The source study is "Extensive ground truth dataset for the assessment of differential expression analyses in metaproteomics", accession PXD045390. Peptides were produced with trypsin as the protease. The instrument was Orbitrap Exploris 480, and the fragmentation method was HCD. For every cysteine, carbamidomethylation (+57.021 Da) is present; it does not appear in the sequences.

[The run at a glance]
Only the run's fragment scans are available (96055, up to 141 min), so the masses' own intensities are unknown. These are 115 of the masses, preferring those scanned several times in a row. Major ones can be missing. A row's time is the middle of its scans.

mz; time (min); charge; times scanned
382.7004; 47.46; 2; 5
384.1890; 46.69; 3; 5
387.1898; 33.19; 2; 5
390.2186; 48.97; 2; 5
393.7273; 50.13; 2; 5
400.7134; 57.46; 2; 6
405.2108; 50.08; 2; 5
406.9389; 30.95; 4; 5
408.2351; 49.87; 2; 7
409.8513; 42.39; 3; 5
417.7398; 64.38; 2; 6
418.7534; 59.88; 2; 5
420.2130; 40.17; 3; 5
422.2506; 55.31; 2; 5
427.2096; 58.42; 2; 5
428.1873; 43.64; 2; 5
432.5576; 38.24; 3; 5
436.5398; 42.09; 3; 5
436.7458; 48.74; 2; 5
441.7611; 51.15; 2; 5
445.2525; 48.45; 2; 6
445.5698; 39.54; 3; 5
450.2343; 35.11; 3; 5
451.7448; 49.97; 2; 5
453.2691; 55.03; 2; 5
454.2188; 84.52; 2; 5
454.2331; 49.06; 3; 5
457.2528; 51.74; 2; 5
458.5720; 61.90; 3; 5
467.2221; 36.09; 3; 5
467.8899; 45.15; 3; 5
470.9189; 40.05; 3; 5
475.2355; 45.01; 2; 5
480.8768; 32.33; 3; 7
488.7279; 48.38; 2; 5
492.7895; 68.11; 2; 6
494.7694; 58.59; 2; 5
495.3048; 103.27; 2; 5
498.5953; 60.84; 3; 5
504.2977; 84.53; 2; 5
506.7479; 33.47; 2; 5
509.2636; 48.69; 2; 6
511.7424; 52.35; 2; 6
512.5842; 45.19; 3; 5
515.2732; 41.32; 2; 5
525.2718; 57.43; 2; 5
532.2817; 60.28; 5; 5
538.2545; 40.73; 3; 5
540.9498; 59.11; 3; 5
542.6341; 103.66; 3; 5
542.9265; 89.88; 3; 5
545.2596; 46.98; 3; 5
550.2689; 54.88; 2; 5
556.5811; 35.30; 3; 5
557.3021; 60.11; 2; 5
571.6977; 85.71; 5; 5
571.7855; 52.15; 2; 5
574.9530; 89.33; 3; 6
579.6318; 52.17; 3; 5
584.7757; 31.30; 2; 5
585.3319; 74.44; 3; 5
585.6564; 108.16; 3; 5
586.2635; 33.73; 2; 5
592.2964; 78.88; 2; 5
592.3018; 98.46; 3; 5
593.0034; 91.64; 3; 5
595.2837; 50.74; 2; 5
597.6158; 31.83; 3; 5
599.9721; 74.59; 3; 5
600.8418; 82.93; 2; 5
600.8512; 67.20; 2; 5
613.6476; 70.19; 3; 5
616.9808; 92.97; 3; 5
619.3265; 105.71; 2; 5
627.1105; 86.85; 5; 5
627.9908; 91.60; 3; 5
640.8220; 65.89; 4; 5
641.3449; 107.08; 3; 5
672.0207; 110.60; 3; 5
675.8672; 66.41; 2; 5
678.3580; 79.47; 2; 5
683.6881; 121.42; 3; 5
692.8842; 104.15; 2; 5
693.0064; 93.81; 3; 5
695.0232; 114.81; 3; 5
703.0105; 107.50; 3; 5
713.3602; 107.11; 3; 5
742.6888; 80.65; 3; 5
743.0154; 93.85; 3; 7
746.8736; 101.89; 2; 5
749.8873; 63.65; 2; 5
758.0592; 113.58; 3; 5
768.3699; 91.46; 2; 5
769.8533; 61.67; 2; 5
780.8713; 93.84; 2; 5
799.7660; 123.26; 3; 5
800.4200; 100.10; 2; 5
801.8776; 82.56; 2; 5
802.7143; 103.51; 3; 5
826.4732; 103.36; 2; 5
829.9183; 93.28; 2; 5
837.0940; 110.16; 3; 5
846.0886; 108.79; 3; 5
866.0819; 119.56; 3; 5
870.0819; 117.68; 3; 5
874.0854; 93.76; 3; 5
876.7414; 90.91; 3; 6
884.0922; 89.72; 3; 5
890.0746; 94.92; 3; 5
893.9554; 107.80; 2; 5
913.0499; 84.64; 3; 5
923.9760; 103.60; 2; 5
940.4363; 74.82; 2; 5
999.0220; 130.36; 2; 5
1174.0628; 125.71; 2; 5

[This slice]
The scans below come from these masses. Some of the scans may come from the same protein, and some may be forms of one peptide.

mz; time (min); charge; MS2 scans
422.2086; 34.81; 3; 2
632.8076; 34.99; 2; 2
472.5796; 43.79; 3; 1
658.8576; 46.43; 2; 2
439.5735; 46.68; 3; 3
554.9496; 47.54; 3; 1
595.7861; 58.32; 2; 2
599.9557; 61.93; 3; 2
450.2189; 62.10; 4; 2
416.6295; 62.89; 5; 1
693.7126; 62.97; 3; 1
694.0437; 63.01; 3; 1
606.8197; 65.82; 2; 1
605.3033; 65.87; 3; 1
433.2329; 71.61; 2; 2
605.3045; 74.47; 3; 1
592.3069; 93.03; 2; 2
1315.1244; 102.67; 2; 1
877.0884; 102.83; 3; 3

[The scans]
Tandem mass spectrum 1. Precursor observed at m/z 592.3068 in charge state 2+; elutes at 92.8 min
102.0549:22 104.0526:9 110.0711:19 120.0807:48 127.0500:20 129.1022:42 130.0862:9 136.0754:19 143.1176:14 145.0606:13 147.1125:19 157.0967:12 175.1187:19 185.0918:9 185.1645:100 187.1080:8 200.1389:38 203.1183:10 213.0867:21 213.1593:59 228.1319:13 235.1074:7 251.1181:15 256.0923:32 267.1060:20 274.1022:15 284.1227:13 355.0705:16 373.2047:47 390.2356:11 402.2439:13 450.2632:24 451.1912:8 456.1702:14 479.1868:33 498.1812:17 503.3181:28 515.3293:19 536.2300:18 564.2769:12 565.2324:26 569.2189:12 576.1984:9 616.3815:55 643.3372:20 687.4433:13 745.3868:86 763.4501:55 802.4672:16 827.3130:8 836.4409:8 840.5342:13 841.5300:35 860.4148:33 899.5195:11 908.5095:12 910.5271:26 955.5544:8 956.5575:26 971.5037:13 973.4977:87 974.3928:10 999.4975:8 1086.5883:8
Best hit: GSEFFTLQVR
Confidence: 0.99
Other candidates: none in contention
Protein: Protease II (ptrB, Q1MJK3, Rhizobium johnstonii)
Labelled peaks: 102.0549: immonium E | 120.0807: immonium F | 127.0500: b2-H2O | 145.0606: b2 | 175.1187: y1 | 256.0923: b3-H2O | 274.1022: b3 | 402.2439: y3 | 515.3293: y4 | 616.3815: y5 | 763.4501: y6 | 910.5271: y7

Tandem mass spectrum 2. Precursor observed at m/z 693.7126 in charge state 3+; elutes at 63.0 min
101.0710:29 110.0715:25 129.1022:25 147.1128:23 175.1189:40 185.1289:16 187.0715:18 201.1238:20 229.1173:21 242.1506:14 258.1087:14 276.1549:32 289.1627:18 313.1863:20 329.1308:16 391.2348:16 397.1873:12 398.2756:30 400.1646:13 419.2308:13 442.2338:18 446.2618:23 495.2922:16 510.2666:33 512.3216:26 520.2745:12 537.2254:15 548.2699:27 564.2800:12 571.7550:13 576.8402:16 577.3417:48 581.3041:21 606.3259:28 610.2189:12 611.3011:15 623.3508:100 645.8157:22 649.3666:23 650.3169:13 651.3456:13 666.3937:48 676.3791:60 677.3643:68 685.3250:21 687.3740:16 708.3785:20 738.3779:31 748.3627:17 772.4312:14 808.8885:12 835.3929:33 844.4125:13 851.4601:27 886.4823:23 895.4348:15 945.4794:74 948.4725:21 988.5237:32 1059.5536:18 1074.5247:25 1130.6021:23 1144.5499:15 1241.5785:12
Best hit: EVVAHKPGTLVISHMAYAR
Confidence: 0.90
Other candidates: none in contention
Protein: Protease II (ptrB, Q1MJK3, Rhizobium johnstonii)
Labelled peaks: 110.0715: immonium H | 175.1189: y1 | 201.1238: a2 | 229.1173: b2 | 611.3011: y5 | 651.3456: y12-NH3^2 | 666.3937: b13^2 | 708.3785: y13^2 | 748.3627: y6 | 772.4312: y14^2 | 835.3929: y7 | 948.4725: y8

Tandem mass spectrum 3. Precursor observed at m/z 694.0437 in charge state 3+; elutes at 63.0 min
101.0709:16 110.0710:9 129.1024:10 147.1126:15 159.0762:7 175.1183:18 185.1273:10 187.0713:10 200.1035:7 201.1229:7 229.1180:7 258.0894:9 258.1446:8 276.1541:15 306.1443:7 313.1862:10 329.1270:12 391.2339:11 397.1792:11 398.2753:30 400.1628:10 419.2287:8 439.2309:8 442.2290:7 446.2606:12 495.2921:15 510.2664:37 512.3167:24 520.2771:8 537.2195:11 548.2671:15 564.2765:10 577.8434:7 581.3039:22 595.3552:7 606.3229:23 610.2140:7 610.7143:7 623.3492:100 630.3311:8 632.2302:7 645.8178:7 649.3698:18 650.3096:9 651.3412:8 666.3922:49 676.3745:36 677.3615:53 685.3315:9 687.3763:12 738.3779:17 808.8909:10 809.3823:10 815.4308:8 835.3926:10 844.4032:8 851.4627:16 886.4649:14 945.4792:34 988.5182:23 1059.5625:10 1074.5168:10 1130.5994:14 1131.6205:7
Best hit: no peptide assigned

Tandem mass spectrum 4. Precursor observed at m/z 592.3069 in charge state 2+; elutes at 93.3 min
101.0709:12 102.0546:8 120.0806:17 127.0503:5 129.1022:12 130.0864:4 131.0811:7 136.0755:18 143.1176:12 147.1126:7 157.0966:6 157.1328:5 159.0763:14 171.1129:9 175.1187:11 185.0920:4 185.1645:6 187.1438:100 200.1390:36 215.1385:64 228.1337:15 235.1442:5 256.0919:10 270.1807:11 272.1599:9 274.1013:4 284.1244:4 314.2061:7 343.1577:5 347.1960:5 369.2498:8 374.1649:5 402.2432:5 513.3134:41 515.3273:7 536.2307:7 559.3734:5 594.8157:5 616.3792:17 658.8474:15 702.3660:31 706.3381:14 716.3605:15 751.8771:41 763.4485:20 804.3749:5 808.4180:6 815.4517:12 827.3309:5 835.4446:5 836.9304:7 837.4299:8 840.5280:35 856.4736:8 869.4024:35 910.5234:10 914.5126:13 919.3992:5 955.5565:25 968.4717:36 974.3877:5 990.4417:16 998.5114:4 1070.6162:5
Same precursor as scan 1 and at about the same time. Shared peaks include scan 1's b3, y1, y3, y4, y5, y6 and y7.
Best hit: GSEFFTLQVR
Confidence: 0.90
Other candidates: TLVYDPFEAK selected as M+1 (confidence 0.05)
More than one peptide fits the precursor and some of the fragments.
Protein: Protease II (ptrB, Q1MJK3, Rhizobium johnstonii)
Labelled peaks for the leading candidate: 101.0709: immonium Q | 102.0546: immonium E | 120.0806: immonium F | 127.0503: b2-H2O | 175.1187: y1 | 256.0919: b3-H2O | 274.1013: b3 | 402.2432: y3 | 515.3273: y4 | 616.3792: y5 | 763.4485: y6 | 910.5234: y7

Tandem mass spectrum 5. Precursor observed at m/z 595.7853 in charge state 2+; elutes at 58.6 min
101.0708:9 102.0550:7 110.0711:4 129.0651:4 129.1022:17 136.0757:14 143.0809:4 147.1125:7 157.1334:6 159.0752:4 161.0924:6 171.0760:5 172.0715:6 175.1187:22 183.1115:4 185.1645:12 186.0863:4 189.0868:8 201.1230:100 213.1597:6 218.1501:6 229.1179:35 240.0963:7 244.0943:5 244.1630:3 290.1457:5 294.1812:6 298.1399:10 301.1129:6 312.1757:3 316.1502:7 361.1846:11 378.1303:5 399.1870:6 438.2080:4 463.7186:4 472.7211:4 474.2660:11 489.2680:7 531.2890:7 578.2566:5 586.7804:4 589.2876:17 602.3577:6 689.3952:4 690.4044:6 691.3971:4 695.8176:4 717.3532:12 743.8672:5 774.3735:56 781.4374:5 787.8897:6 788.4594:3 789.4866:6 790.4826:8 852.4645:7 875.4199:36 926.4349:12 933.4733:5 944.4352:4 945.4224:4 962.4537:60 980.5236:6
Best hit: DLSTGQDLADR
Confidence: 0.99
Other candidates: none in contention
Protein: Protease II (ptrB, Q1MJK3, Rhizobium johnstonii)
Labelled peaks: 101.0708: immonium Q | 159.0752: int TG | 161.0924: int ST-CO | 171.0760: int ST-H2O | 175.1187: y1 | 186.0863: int GQ | 189.0868: int ST | 201.1230: a2 | 229.1179: b2 | 244.0943: int QD | 290.1457: y2 | 298.1399: b3-H2O | 301.1129: int GQD | 316.1502: b3 | 361.1846: y3 | 399.1870: b4-H2O | 472.7211: y9-H2O^2 | 474.2660: y4 | 586.7804: p-H2O^2 | 589.2876: y5 | 717.3532: y6 | 774.3735: y7 | 875.4199: y8 | 944.4352: y9-H2O | 945.4224: y9-NH3 | 962.4537: y9

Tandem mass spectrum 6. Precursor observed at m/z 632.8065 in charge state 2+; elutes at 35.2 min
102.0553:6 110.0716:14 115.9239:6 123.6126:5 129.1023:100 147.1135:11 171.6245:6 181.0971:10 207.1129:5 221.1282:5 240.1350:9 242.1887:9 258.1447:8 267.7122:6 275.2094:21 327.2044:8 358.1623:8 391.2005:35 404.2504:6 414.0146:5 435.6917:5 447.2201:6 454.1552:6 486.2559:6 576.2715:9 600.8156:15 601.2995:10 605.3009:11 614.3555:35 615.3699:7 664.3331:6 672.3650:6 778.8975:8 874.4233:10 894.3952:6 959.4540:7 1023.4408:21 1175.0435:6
Best hit: IKEDDSSVPM[Oxidation]K
Confidence: 0.99
Other candidates: none in contention
Protein: Protease II (ptrB, Q1MJK3, Rhizobium johnstonii)
Labelled peaks: 102.0553: immonium E | 129.1023: y1-H2O | 147.1135: y1 | 242.1887: b2 | 327.2044: y3-CH4SO | 391.2005: y3 | 486.2559: b4 | 576.2715: y10^2 | 600.8156: p-CH4SO^2 | 664.3331: y6 | 874.4233: b8 | 894.3952: y8 | 1023.4408: y9

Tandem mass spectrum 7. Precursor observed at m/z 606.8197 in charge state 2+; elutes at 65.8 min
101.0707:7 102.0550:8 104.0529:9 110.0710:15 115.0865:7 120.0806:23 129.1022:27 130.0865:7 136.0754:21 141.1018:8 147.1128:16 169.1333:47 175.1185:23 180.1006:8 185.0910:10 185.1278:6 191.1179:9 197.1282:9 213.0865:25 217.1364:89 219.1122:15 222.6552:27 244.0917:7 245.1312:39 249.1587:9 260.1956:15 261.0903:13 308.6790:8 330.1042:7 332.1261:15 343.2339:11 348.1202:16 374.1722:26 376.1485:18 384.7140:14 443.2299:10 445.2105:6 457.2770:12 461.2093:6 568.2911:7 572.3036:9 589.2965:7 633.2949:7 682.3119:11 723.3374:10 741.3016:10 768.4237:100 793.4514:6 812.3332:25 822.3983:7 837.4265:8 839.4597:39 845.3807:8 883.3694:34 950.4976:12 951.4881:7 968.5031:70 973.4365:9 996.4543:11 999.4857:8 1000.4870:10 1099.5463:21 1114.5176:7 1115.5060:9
Best hit: IMEAPVDNPVK
Confidence: 0.99
Other candidates: none in contention
Protein: Protease II (ptrB, Q1MJK3, Rhizobium johnstonii)
Labelled peaks: 102.0550: immonium E | 104.0529: immonium M | 129.1022: y1-H2O | 130.0865: y1-NH3 | 147.1128: y1 | 169.1333: int PV-CO | 197.1282: int PV | 217.1364: a2 | 245.1312: b2 | 261.0903: int ME | 332.1261: int MEA | 343.2339: y3 | 374.1722: b3 | 384.7140: y7^2 | 445.2105: b4 | 457.2770: y4 | 572.3036: y5 | 768.4237: y7 | 839.4597: y8 | 950.4976: y9-H2O | 968.5031: y9 | 1099.5463: y10
Probably mixed in: FAIAAECYNR [z=2] - 175.1185: y1 | 219.1122: b2 | 741.3016: y5 | 812.3332: y6 | 883.3694: y7 | 996.4543: y8

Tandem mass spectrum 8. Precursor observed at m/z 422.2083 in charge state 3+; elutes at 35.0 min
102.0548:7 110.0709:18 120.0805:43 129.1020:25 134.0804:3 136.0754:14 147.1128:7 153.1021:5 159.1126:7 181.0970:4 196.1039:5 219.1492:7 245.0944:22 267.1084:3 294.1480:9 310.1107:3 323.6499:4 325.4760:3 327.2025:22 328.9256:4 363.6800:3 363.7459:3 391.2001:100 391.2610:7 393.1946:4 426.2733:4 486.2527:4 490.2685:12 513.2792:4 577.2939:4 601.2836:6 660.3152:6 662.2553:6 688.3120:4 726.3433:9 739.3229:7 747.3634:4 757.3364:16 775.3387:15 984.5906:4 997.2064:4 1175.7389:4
Same neutral mass as scan 6, at another charge and at about the same time. The peaks in common include scan 6's b4, y1 and y3.
Best hit: IKEDDSSVPM[Oxidation]K
Confidence: 0.99
Other candidates: none in contention
Protein: Protease II (ptrB, Q1MJK3, Rhizobium johnstonii)
Labelled peaks: 102.0548: immonium E | 129.1020: y1-H2O | 147.1128: y1 | 196.1039: y3^2 | 245.0944: int PM[Oxidation] | 294.1480: y2 | 327.2025: y3-CH4SO | 391.2001: y3 | 426.2733: y4-CH4SO | 486.2527: b4 | 490.2685: y4 | 577.2939: y5 | 601.2836: b5 | 660.3152: a6 | 688.3120: b6 | 757.3364: b7-H2O | 775.3387: b7

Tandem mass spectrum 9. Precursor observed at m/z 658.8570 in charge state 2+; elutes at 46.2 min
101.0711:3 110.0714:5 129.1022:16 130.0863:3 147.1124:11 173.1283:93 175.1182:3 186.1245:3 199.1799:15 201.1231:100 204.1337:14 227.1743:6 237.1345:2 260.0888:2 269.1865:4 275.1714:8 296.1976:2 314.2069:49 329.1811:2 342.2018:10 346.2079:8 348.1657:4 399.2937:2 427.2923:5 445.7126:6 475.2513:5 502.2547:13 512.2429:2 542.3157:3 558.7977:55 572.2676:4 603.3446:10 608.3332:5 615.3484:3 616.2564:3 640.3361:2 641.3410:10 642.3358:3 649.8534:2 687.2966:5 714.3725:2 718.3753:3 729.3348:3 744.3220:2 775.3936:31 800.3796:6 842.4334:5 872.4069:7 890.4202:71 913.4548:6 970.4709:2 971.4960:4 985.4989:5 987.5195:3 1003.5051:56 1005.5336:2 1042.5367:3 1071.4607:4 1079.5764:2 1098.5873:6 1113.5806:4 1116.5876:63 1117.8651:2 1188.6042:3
Best hit: TVLLDGDKEAAGK
Confidence: 0.99
Other candidates: none in contention
Protein: Protease II (ptrB, Q1MJK3, Rhizobium johnstonii)
Labelled peaks: 129.1022: y1-H2O | 130.0863: y1-NH3 | 147.1124: y1 | 173.1283: a2 | 186.1245: y2-H2O | 199.1799: int LL-CO | 201.1231: b2 | 204.1337: y2 | 227.1743: int LL | 275.1714: y3 | 296.1976: b3-H2O | 314.2069: b3 | 329.1811: y4-NH3 | 342.2018: int LLD | 346.2079: y4 | 399.2937: a4 | 427.2923: b4 | 445.7126: y9^2 | 475.2513: y5 | 502.2547: y10^2 | 542.3157: b5 | 558.7977: y11^2 | 603.3446: y6 | 608.3332: y12^2 | 649.8534: p-H2O^2 | 714.3725: b7 | 718.3753: y7 | 775.3936: y8 | 872.4069: y9-H2O | 890.4202: y9 | 971.4960: b9 | 985.4989: y10-H2O | 1003.5051: y10 | 1042.5367: b10 | 1098.5873: y11-H2O | 1113.5806: b11 | 1116.5876: y11

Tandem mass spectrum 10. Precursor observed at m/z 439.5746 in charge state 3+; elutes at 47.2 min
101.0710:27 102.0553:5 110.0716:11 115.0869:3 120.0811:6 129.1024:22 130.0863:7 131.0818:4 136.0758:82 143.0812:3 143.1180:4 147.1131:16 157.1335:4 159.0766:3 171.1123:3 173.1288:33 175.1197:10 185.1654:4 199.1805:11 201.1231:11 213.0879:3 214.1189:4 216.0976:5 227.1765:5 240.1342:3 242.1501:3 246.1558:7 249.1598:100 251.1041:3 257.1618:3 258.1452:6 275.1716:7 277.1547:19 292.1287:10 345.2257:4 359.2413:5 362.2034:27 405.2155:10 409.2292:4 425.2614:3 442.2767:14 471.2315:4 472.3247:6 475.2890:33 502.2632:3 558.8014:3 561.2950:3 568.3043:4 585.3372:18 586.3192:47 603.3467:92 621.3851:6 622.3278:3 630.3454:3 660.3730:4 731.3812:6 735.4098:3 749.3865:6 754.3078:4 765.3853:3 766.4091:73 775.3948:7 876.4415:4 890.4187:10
Same neutral mass as scan 9, at another charge. Shared peaks include scan 9's b2, y1, y3, y6, y8, y9, y10^2 and y11^2.
Best hit: TVLLDGDKEAAGK
Confidence: 0.99
Other candidates: none in contention
Protein: Protease II (ptrB, Q1MJK3, Rhizobium johnstonii)
Labelled peaks: 102.0553: immonium E | 129.1024: y1-H2O | 130.0863: y1-NH3 | 147.1131: y1 | 173.1288: a2 | 201.1231: b2 | 257.1618: y3-H2O | 258.1452: y3-NH3 | 275.1716: y3 | 502.2632: y10^2 | 558.8014: y11^2 | 585.3372: y6-H2O | 586.3192: y6-NH3 | 603.3467: y6 | 775.3948: y8 | 890.4187: y9
Probably mixed in: LYQLSQK [z=2] - 277.1547: b2 | 362.2034: y3 | 405.2155: b3 | 475.2890: y4 | 766.4091: y6

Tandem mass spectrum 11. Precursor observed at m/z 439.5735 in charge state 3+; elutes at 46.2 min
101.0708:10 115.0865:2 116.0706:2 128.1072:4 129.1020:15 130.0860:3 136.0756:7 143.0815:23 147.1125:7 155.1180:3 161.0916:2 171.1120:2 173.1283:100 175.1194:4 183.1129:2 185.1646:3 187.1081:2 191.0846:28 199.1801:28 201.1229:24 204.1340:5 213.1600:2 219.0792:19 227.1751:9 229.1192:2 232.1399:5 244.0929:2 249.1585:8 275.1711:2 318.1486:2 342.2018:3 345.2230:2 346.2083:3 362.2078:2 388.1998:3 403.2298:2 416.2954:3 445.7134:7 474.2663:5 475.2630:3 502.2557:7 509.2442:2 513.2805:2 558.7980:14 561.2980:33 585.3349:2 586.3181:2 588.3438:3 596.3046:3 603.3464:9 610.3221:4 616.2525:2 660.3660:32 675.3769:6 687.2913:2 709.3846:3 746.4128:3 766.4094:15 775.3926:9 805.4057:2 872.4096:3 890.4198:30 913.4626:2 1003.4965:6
The same neutral mass as scan 9, at another charge and at about the same time. Shared peaks include that scan's y4, y6, y8, y9, y9^2, y10, y10^2 and y11^2.
Best hit: TVLLDGDKEAAGK
Confidence: 0.99
Other candidates: none in contention
Protein: Protease II (ptrB, Q1MJK3, Rhizobium johnstonii)
Labelled peaks: 115.0865: int AA-CO | 129.1020: y1-H2O | 130.0860: y1-NH3 | 143.0815: int AA | 147.1125: y1 | 173.1283: a2 | 183.1129: b2-H2O | 185.1646: int VL-CO | 187.1081: y2-NH3 | 199.1801: int LL-CO | 201.1229: b2 | 204.1340: y2 | 213.1600: int VL | 227.1751: int LL | 229.1192: int LD | 275.1711: y3 | 342.2018: int LLD | 346.2083: y4 | 388.1998: y8^2 | 445.7134: y9^2 | 502.2557: y10^2 | 558.7980: y11^2 | 585.3349: y6-H2O | 586.3181: y6-NH3 | 603.3464: y6 | 775.3926: y8 | 872.4096: y9-H2O | 890.4198: y9 | 1003.4965: y10
Probably mixed in: SMVSAVER [z=2] - 175.1194: y1 | 219.0792: b2 | 318.1486: b3 | 403.2298: y3 | 474.2663: y4 | 561.2980: y5 | 660.3660: y6

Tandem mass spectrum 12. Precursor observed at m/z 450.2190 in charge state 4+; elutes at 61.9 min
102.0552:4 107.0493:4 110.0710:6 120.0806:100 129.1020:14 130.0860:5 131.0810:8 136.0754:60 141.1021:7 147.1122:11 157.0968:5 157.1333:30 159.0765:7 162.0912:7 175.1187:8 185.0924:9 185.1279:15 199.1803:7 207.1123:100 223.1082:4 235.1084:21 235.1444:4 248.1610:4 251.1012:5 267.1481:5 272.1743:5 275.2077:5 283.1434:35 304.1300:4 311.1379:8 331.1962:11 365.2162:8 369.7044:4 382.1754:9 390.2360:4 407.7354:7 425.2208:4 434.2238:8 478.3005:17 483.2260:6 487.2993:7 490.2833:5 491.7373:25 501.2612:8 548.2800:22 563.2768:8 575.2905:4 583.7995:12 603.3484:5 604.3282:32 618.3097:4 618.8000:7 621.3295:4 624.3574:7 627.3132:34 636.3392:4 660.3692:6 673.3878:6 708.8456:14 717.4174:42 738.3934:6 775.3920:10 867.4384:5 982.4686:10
Best hit: SFFYSALDENHRPSK
Confidence: 0.99
Other candidates: none in contention
Protein: Protease II (ptrB, Q1MJK3, Rhizobium johnstonii)
Labelled peaks: 102.0552: immonium E | 110.0710: immonium H | 120.0806: immonium F | 129.1020: y1-H2O | 130.0860: y1-NH3 | 131.0810: int SA-CO | 136.0754: immonium Y | 147.1122: y1 | 157.0968: y3-H2O^2 | 157.1333: int AL-CO | 159.0765: int SA | 185.0924: int PS | 185.1279: int AL | 207.1123: a2 | 223.1082: int YS-CO | 235.1084: b2 | 235.1444: y4-H2O^2 | 251.1012: int YS | 283.1434: int FY-CO | 311.1379: int FY | 331.1962: y3 | 369.7044: y6^2 | 382.1754: b3 | 425.2208: y7-H2O^2 | 434.2238: y7^2 | 483.2260: y8-NH3^2 | 487.2993: y4 | 491.7373: y8^2 | 548.2800: y9^2 | 575.2905: y10-NH3^2 | 583.7995: y10^2 | 618.3097: y11-H2O^2 | 618.8000: y11-NH3^2 | 624.3574: y5 | 627.3132: y11^2 | 708.8456: y12^2 | 738.3934: y6 | 867.4384: y7 | 982.4686: y8

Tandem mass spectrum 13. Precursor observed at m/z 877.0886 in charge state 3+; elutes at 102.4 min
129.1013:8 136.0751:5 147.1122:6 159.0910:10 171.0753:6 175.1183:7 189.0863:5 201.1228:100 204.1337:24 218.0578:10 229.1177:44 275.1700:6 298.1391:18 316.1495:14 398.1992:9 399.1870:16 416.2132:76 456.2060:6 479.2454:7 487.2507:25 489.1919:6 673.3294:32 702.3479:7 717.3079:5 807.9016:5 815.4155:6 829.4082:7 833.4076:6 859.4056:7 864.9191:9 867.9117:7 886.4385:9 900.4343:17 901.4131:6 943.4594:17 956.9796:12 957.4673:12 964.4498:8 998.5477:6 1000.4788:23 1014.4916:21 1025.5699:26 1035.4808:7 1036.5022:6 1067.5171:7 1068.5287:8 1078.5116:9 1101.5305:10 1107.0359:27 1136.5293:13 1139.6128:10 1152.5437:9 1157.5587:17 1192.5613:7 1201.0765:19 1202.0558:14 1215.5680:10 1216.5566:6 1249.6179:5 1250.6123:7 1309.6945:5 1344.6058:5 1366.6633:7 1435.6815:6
Best hit: DLSTGQDLADRIENTGGGGVWAPDGK
Confidence: 0.99
Other candidates: none in contention
Protein: Protease II (ptrB, Q1MJK3, Rhizobium johnstonii)
Labelled peaks: 129.1013: y1-H2O | 147.1122: y1 | 159.0910: immonium W | 171.0753: int ST-H2O | 189.0863: int ST | 201.1228: a2 | 204.1337: y2 | 229.1177: b2 | 298.1391: b3-H2O | 316.1495: b3 | 398.1992: y4-H2O | 399.1870: b4-H2O | 416.2132: y4 | 456.2060: b5-H2O | 487.2507: y5 | 673.3294: y6 | 717.3079: b7 | 829.4082: y8 | 864.9191: y17^2 | 886.4385: y9 | 900.4343: y18^2 | 901.4131: b9 | 943.4594: y10 | 956.9796: y19^2 | 1000.4788: y11 | 1014.4916: y20^2 | 1078.5116: y21^2 | 1101.5305: y12 | 1107.0359: y22^2 | 1157.5587: y23^2 | 1192.5613: y24-NH3^2 | 1201.0765: y24^2 | 1215.5680: y13 | 1344.6058: y14

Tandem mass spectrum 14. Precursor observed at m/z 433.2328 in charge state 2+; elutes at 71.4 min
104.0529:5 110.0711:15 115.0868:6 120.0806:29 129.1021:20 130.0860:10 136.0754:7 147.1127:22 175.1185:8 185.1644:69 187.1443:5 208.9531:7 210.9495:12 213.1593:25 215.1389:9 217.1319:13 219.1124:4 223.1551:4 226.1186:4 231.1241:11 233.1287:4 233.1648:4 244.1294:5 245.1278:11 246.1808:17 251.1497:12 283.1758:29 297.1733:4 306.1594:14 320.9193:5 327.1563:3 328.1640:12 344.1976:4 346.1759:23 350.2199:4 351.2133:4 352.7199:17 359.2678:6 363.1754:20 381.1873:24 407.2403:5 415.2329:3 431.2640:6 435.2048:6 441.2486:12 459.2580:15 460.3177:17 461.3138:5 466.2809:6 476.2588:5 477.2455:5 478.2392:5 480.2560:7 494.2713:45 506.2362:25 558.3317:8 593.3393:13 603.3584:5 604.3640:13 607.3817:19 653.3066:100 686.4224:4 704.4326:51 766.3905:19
Best hit: VLFAEMR
Confidence: 0.99
Other candidates: none in contention
Protein: Protease II (ptrB, Q1MJK3, Rhizobium johnstonii)
Labelled peaks: 104.0529: immonium M | 120.0806: immonium F | 175.1185: y1 | 185.1644: a2 | 213.1593: b2 | 306.1594: y2 | 327.1563: y5^2 | 431.2640: b4 | 435.2048: y3 | 506.2362: y4 | 653.3066: y5 | 766.3905: y6
Probably mixed in: DKHLVPFTIVK [z=3] - 147.1127: y1 | 244.1294: b2 | 246.1808: y2 | 381.1873: b3 | 494.2713: b4 | 593.3393: b5 | 607.3817: y5 | 704.4326: y6

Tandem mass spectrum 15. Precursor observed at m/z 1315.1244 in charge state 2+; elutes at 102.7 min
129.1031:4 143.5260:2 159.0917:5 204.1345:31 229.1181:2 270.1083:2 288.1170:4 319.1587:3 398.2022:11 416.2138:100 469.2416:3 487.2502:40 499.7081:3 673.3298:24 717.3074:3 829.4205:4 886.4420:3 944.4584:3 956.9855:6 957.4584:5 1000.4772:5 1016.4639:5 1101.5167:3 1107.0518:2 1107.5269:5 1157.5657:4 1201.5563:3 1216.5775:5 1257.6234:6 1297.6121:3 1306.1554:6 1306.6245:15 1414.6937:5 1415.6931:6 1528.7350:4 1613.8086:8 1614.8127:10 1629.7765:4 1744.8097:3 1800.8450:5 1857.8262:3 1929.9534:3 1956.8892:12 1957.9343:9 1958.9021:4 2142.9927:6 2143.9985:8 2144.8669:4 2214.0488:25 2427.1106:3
Same neutral mass as scan 13, in a different charge state and at about the same time. The peaks in common include scan 13's y6, y8, y9, y11, y12, y19^2, y22^2 and y23^2.
Best hit: DLSTGQDLADRIENTGGGGVWAPDGK
Confidence: 0.99
Other candidates: none in contention
Protein: Protease II (ptrB, Q1MJK3, Rhizobium johnstonii)
Labelled peaks: 129.1031: y1-H2O | 159.0917: immonium W | 204.1345: y2 | 229.1181: b2 | 270.1083: int PDG | 319.1587: y3 | 398.2022: y4-H2O | 416.2138: y4 | 469.2416: y5-H2O | 487.2502: y5 | 673.3298: y6 | 717.3074: b7 | 829.4205: y8 | 886.4420: y9 | 956.9855: y19^2 | 1000.4772: y11 | 1016.4639: b10 | 1101.5167: y12 | 1107.0518: y22^2 | 1107.5269: b22^2 | 1157.5657: y23^2 | 1257.6234: y25^2 | 1306.6245: p-NH3^2 | 1414.6937: b13 | 1415.6931: b13 13C | 1528.7350: b14 | 1613.8086: y16 | 1614.8127: y16 13C | 1629.7765: b15 | 1800.8450: b18 | 1857.8262: b19 | 1956.8892: b20 | 2142.9927: b21 | 2143.9985: b21 13C | 2214.0488: b22

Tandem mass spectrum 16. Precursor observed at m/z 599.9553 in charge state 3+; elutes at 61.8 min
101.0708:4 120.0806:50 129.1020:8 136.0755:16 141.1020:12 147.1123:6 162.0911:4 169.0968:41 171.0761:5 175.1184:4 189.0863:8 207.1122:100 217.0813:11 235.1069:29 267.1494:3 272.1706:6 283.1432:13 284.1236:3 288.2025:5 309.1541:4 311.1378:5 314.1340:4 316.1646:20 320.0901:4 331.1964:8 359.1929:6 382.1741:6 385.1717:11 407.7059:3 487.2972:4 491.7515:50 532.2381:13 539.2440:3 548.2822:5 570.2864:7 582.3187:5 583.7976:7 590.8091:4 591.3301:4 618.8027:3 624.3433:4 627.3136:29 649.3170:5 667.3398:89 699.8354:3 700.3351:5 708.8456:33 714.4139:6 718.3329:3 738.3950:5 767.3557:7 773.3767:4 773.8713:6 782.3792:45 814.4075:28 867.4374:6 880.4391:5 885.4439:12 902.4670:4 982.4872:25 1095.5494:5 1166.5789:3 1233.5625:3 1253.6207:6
The same neutral mass as scan 12, in a different charge state and at about the same time. Shared peaks include scan 12's y3, y4, y6, y7, y9^2, y10^2, y11^2 and y12^2.
Best hit: SFFYSALDENHRPSK
Confidence: 0.99
Other candidates: none in contention
Protein: Protease II (ptrB, Q1MJK3, Rhizobium johnstonii)
Labelled peaks: 120.0806: immonium F | 129.1020: y1-H2O | 136.0755: immonium Y | 147.1123: y1 | 207.1122: a2 | 235.1069: b2 | 283.1432: int FY-CO | 311.1378: int FY | 331.1964: y3 | 382.1741: b3 | 487.2972: y4 | 548.2822: y9^2 | 583.7976: y10^2 | 618.8027: y11-NH3^2 | 627.3136: y11^2 | 699.8354: y12-H2O^2 | 700.3351: y12-NH3^2 | 708.8456: y12^2 | 738.3950: y6 | 773.3767: y13-H2O^2 | 773.8713: y13-H2O^2 13C | 782.3792: y13^2 | 867.4374: y7 | 1095.5494: y9 | 1166.5789: y10 | 1253.6207: y11
Probably mixed in: TDPAFPPNPDK [z=2] - 217.0813: b2 | 314.1340: b3 | 359.1929: y3 | 385.1717: b4 | 532.2381: b5 | 570.2864: y5 | 667.3398: y6 | 814.4075: y7 | 885.4439: y8

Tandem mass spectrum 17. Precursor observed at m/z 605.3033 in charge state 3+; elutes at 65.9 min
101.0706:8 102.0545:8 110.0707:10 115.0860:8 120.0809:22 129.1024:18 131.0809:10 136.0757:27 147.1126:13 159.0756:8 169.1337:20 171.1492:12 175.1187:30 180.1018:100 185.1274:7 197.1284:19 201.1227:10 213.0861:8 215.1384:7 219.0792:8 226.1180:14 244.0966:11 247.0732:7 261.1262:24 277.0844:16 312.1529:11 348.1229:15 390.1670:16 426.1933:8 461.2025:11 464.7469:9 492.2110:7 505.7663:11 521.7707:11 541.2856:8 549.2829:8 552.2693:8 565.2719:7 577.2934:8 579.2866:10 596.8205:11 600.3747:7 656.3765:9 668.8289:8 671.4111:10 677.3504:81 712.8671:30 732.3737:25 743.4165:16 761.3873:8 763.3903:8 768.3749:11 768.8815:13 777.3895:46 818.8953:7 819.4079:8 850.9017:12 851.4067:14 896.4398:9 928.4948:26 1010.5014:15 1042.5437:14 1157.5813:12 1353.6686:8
Best hit: IM[Oxidation]EAPVDNPVKENWR
Confidence: 0.99
Other candidates: none in contention
Protein: Protease II (ptrB, Q1MJK3, Rhizobium johnstonii)
Labelled peaks: 102.0545: immonium E | 175.1187: y1 | 197.1284: b2-CH4SO | 261.1262: b2 | 277.0844: int M[Oxidation]E | 312.1529: int PVD | 348.1229: int M[Oxidation]EA | 390.1670: b3 | 426.1933: int PVDN | 461.2025: b4 | 464.7469: y7^2 | 521.7707: y8^2 | 579.2866: y9^2 | 668.8289: y11-NH3^2 | 677.3504: y11^2 | 712.8671: y12^2 | 732.3737: y5 | 768.3749: y13-H2O^2 | 768.8815: y13-NH3^2 | 777.3895: y13^2 | 850.9017: y14^2 | 851.4067: y14^2 13C | 928.4948: y7 | 1042.5437: y8 | 1157.5813: y9 | 1353.6686: y11

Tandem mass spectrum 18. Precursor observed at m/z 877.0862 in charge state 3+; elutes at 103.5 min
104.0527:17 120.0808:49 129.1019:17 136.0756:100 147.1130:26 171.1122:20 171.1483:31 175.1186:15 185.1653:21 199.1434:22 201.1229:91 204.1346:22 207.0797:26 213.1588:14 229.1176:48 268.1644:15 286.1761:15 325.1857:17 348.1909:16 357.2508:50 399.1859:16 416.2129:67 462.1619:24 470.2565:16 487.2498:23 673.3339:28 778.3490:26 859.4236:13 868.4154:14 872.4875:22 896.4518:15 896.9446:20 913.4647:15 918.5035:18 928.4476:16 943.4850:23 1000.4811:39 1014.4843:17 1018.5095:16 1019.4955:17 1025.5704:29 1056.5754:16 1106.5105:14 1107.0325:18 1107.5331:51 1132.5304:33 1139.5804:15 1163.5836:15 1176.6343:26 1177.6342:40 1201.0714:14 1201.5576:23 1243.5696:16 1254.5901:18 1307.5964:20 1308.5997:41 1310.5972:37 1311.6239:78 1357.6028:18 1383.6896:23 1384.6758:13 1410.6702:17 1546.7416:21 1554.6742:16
The same neutral mass as scan 15, in a different charge state. The peaks in common include that scan's b2, b22^2, y2, y4, y5, y6, y11 and y22^2.
Best hit: DLSTGQDLADRIENTGGGGVWAPDGK
Confidence: 0.90
Other candidates: none in contention
Protein: Protease II (ptrB, Q1MJK3, Rhizobium johnstonii)
Labelled peaks: 129.1019: y1-H2O | 147.1130: y1 | 201.1229: a2 | 204.1346: y2 | 229.1176: b2 | 399.1859: b4-H2O | 416.2129: y4 | 487.2498: y5 | 673.3339: y6 | 1000.4811: y11 | 1014.4843: y20^2 | 1107.0325: y22^2 | 1107.5331: b22^2 | 1201.0714: y24^2

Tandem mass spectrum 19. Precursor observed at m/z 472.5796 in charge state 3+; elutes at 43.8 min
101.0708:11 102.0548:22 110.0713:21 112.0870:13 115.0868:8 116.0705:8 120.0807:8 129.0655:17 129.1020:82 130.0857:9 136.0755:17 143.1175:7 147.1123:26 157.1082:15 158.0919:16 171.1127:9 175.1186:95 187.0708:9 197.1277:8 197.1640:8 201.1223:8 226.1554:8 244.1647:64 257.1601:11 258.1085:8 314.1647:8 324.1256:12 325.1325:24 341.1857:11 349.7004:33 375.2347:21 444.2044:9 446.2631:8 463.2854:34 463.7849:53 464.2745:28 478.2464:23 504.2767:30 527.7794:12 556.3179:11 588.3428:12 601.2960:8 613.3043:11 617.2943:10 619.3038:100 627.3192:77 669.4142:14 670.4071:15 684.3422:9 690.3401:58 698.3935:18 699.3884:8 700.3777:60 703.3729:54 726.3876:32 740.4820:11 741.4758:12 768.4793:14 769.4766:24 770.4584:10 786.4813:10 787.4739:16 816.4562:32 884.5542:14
Best hit: IARDGNVADESIR
Confidence: 0.99
Other candidates: none in contention
Protein: Protease II (ptrB, Q1MJK3, Rhizobium johnstonii)
Labelled peaks: 102.0548: immonium E | 112.0870: immonium R-NH3 | 157.1082: y1-H2O | 158.0919: y1-NH3 | 175.1186: y1 | 314.1647: b6^2 | 375.2347: y3 | 504.2767: y4 | 601.2960: y5-H2O | 619.3038: y5 | 627.3192: b6 | 690.3401: y6 | 698.3935: a7 | 726.3876: b7

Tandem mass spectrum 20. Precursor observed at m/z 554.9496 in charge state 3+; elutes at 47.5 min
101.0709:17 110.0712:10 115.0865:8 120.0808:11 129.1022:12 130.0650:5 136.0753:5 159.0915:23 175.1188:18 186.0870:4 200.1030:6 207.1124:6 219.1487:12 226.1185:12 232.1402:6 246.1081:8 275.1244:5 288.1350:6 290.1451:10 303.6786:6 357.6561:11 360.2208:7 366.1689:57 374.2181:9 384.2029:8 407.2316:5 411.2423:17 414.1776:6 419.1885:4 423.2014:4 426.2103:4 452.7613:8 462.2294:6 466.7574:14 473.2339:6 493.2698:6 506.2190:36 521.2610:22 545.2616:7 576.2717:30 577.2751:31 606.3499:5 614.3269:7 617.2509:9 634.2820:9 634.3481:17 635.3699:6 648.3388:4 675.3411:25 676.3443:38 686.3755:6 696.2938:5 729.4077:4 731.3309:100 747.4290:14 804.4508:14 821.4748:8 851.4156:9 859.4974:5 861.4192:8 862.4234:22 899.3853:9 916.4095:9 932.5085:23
Best hit: VFHHILGQPQSEDR
Confidence: 0.99
Other candidates: none in contention
Protein: Protease II (ptrB, Q1MJK3, Rhizobium johnstonii)
Labelled peaks: 101.0709: immonium Q | 110.0712: immonium H | 120.0808: immonium F | 175.1188: y1 | 186.0870: int GQ | 219.1487: a2 | 226.1185: int QP | 275.1244: int HH | 290.1451: y2 | 357.6561: y6-NH3^2 | 366.1689: y6^2 | 374.2181: b6^2 | 384.2029: b3 | 419.1885: y3 | 466.7574: b8^2 | 493.2698: a4 | 506.2190: y4 | 521.2610: b4 | 606.3499: a5 | 617.2509: y5-NH3 | 634.2820: y5 | 634.3481: b5 | 731.3309: y6 | 747.4290: b6 | 804.4508: b7 | 899.3853: y8-NH3 | 916.4095: y8 | 932.5085: b8
Probably mixed in: SGTWVNTEGR [z=2] - 232.1402: y2 | 246.1081: b3 | 462.2294: y4 | 576.2717: y5 | 675.3411: y6 | 861.4192: y7

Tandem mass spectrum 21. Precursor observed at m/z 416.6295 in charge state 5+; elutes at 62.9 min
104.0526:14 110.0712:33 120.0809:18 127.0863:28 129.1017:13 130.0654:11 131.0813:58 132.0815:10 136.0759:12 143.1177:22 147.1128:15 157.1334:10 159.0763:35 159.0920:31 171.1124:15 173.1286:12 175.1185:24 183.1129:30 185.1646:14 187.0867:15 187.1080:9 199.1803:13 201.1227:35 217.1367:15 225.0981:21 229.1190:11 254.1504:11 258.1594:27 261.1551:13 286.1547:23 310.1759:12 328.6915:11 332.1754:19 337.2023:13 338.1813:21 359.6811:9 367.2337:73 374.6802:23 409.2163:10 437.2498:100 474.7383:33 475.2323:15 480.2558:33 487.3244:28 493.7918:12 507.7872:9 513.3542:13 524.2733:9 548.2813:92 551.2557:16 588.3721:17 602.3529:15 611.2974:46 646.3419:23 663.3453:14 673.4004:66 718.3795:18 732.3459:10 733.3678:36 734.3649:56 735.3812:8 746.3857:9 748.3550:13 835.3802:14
The same neutral mass as scan 2, at another charge and at about the same time. The peaks in common include scan 2's b2, y1, y5, y6 and y7.
Best hit: EVVAHKPGTLVISHMAYAR
Confidence: 0.99
Other candidates: none in contention
Protein: Protease II (ptrB, Q1MJK3, Rhizobium johnstonii)
Labelled peaks: 104.0526: immonium M | 110.0712: immonium H | 136.0759: immonium Y | 175.1185: y1 | 201.1227: a2 | 229.1190: b2 | 310.1759: b3-H2O | 338.1813: int ISH | 374.6802: y6^2 | 409.2163: y3 | 437.2498: int VISH | 474.7383: y8^2 | 480.2558: y4 | 507.7872: b10-H2O^2 | 524.2733: y9^2 | 611.2974: y5 | 748.3550: y6 | 835.3802: y7

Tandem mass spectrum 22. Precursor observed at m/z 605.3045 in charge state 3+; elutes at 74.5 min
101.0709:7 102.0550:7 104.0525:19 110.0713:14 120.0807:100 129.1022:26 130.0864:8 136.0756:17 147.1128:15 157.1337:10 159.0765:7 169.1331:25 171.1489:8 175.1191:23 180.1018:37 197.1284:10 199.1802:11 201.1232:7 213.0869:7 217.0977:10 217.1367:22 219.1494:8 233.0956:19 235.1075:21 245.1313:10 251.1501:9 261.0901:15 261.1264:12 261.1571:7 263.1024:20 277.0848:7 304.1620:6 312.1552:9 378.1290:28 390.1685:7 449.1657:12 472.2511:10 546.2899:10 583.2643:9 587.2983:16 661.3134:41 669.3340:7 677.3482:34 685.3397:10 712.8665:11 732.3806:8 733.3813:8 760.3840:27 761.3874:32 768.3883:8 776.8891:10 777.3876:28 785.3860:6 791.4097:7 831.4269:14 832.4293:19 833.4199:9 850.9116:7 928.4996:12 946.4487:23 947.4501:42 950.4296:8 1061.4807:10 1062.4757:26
The same precursor as scan 17, but 9 min later. Shared peaks include scan 17's b3, y1, y5, y7, y11^2, y12^2, y13^2 and y14^2.
Best hit: IM[Oxidation]EAPVDNPVKENWR
Confidence: 0.99
Other candidates: none in contention
Protein: Protease II (ptrB, Q1MJK3, Rhizobium johnstonii)
Labelled peaks: 102.0550: immonium E | 104.0525: immonium M | 175.1191: y1 | 197.1284: b2-CH4SO | 261.1264: b2 | 312.1552: int PVD | 390.1685: b3 | 677.3482: y11^2 | 712.8665: y12^2 | 732.3806: y5 | 768.3883: y13-H2O^2 | 777.3876: y13^2 | 850.9116: y14^2 | 928.4996: y7
Probably mixed in: FDDAVDELER [z=2] - 263.1024: b2 | 304.1620: y2 | 378.1290: b3 | 449.1657: b4 | 546.2899: y4 | 661.3134: y5 | 760.3840: y6 | 946.4487: y8

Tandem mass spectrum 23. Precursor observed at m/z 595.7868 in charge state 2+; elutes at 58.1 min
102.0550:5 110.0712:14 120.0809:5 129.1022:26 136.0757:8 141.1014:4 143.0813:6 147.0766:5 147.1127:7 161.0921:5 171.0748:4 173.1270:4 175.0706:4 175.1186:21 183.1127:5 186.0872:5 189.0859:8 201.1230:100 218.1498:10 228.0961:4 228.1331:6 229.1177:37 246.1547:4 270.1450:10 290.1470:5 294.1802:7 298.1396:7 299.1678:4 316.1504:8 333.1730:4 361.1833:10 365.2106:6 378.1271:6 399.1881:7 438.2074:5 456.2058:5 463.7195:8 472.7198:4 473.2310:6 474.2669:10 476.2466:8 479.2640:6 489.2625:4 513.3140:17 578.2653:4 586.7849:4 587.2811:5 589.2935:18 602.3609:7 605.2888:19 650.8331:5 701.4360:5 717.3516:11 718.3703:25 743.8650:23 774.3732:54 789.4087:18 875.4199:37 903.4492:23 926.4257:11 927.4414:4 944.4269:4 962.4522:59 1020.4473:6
The same precursor as scan 5 and at about the same time. Shared peaks include scan 5's y2, y3, y4, y5, y6, y7, y8 and y9.
Best hit: DLSTGQDLADR
Confidence: 0.99
Other candidates: none in contention
Protein: Protease II (ptrB, Q1MJK3, Rhizobium johnstonii)
Labelled peaks: 161.0921: int ST-CO | 171.0748: int ST-H2O | 175.1186: y1 | 186.0872: int GQ | 189.0859: int ST | 201.1230: a2 | 229.1177: b2 | 290.1470: y2 | 298.1396: b3-H2O | 316.1504: b3 | 361.1833: y3 | 399.1881: b4-H2O | 456.2058: b5-H2O | 472.7198: y9-H2O^2 | 474.2669: y4 | 586.7849: p-H2O^2 | 587.2811: p-H2O^2 13C | 589.2935: y5 | 717.3516: y6 | 774.3732: y7 | 875.4199: y8 | 962.4522: y9
Probably mixed in: SSLNALETEAR [z=2] - 175.0706: b2 | 246.1547: y2 | 473.2310: b5 | 476.2466: y4 | 605.2888: y5 | 718.3703: y6 | 789.4087: y7 | 903.4492: y8

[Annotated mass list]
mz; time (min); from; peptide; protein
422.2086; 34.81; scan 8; IKEDDSSVPM[Oxidation]K; ptrB
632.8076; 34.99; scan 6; IKEDDSSVPM[Oxidation]K; ptrB
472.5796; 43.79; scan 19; IARDGNVADESIR; ptrB
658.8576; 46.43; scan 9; TVLLDGDKEAAGK; ptrB
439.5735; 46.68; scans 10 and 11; TVLLDGDKEAAGK; ptrB
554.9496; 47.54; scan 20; VFHHILGQPQSEDR; ptrB
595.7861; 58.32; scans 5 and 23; DLSTGQDLADR; ptrB
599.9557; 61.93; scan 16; SFFYSALDENHRPSK; ptrB
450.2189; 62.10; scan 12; SFFYSALDENHRPSK; ptrB
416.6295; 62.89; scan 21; EVVAHKPGTLVISHMAYAR; ptrB
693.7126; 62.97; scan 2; EVVAHKPGTLVISHMAYAR; ptrB
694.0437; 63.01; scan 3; unassigned; -
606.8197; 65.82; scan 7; IMEAPVDNPVK; ptrB
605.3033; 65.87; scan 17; IM[Oxidation]EAPVDNPVKENWR; ptrB
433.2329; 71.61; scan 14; VLFAEMR; ptrB
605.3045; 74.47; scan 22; IM[Oxidation]EAPVDNPVKENWR; ptrB
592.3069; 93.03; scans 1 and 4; GSEFFTLQVR; ptrB
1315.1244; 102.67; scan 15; DLSTGQDLADRIENTGGGGVWAPDGK; ptrB
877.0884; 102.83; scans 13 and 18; DLSTGQDLADRIENTGGGGVWAPDGK; ptrB

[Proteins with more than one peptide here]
- Scans 1, 2, 4, 5, 6, 7, 8, 9, 10, 11, 12, 13, 14, 15, 16, 17, 18, 19, 20, 21, 22 and 23: 12 peptides of Protease II (ptrB, Q1MJK3, Rhizobium johnstonii). These scans cover residues 77-83, 86-96, 118-143, 168-232 and 314-347 of its 702 residues.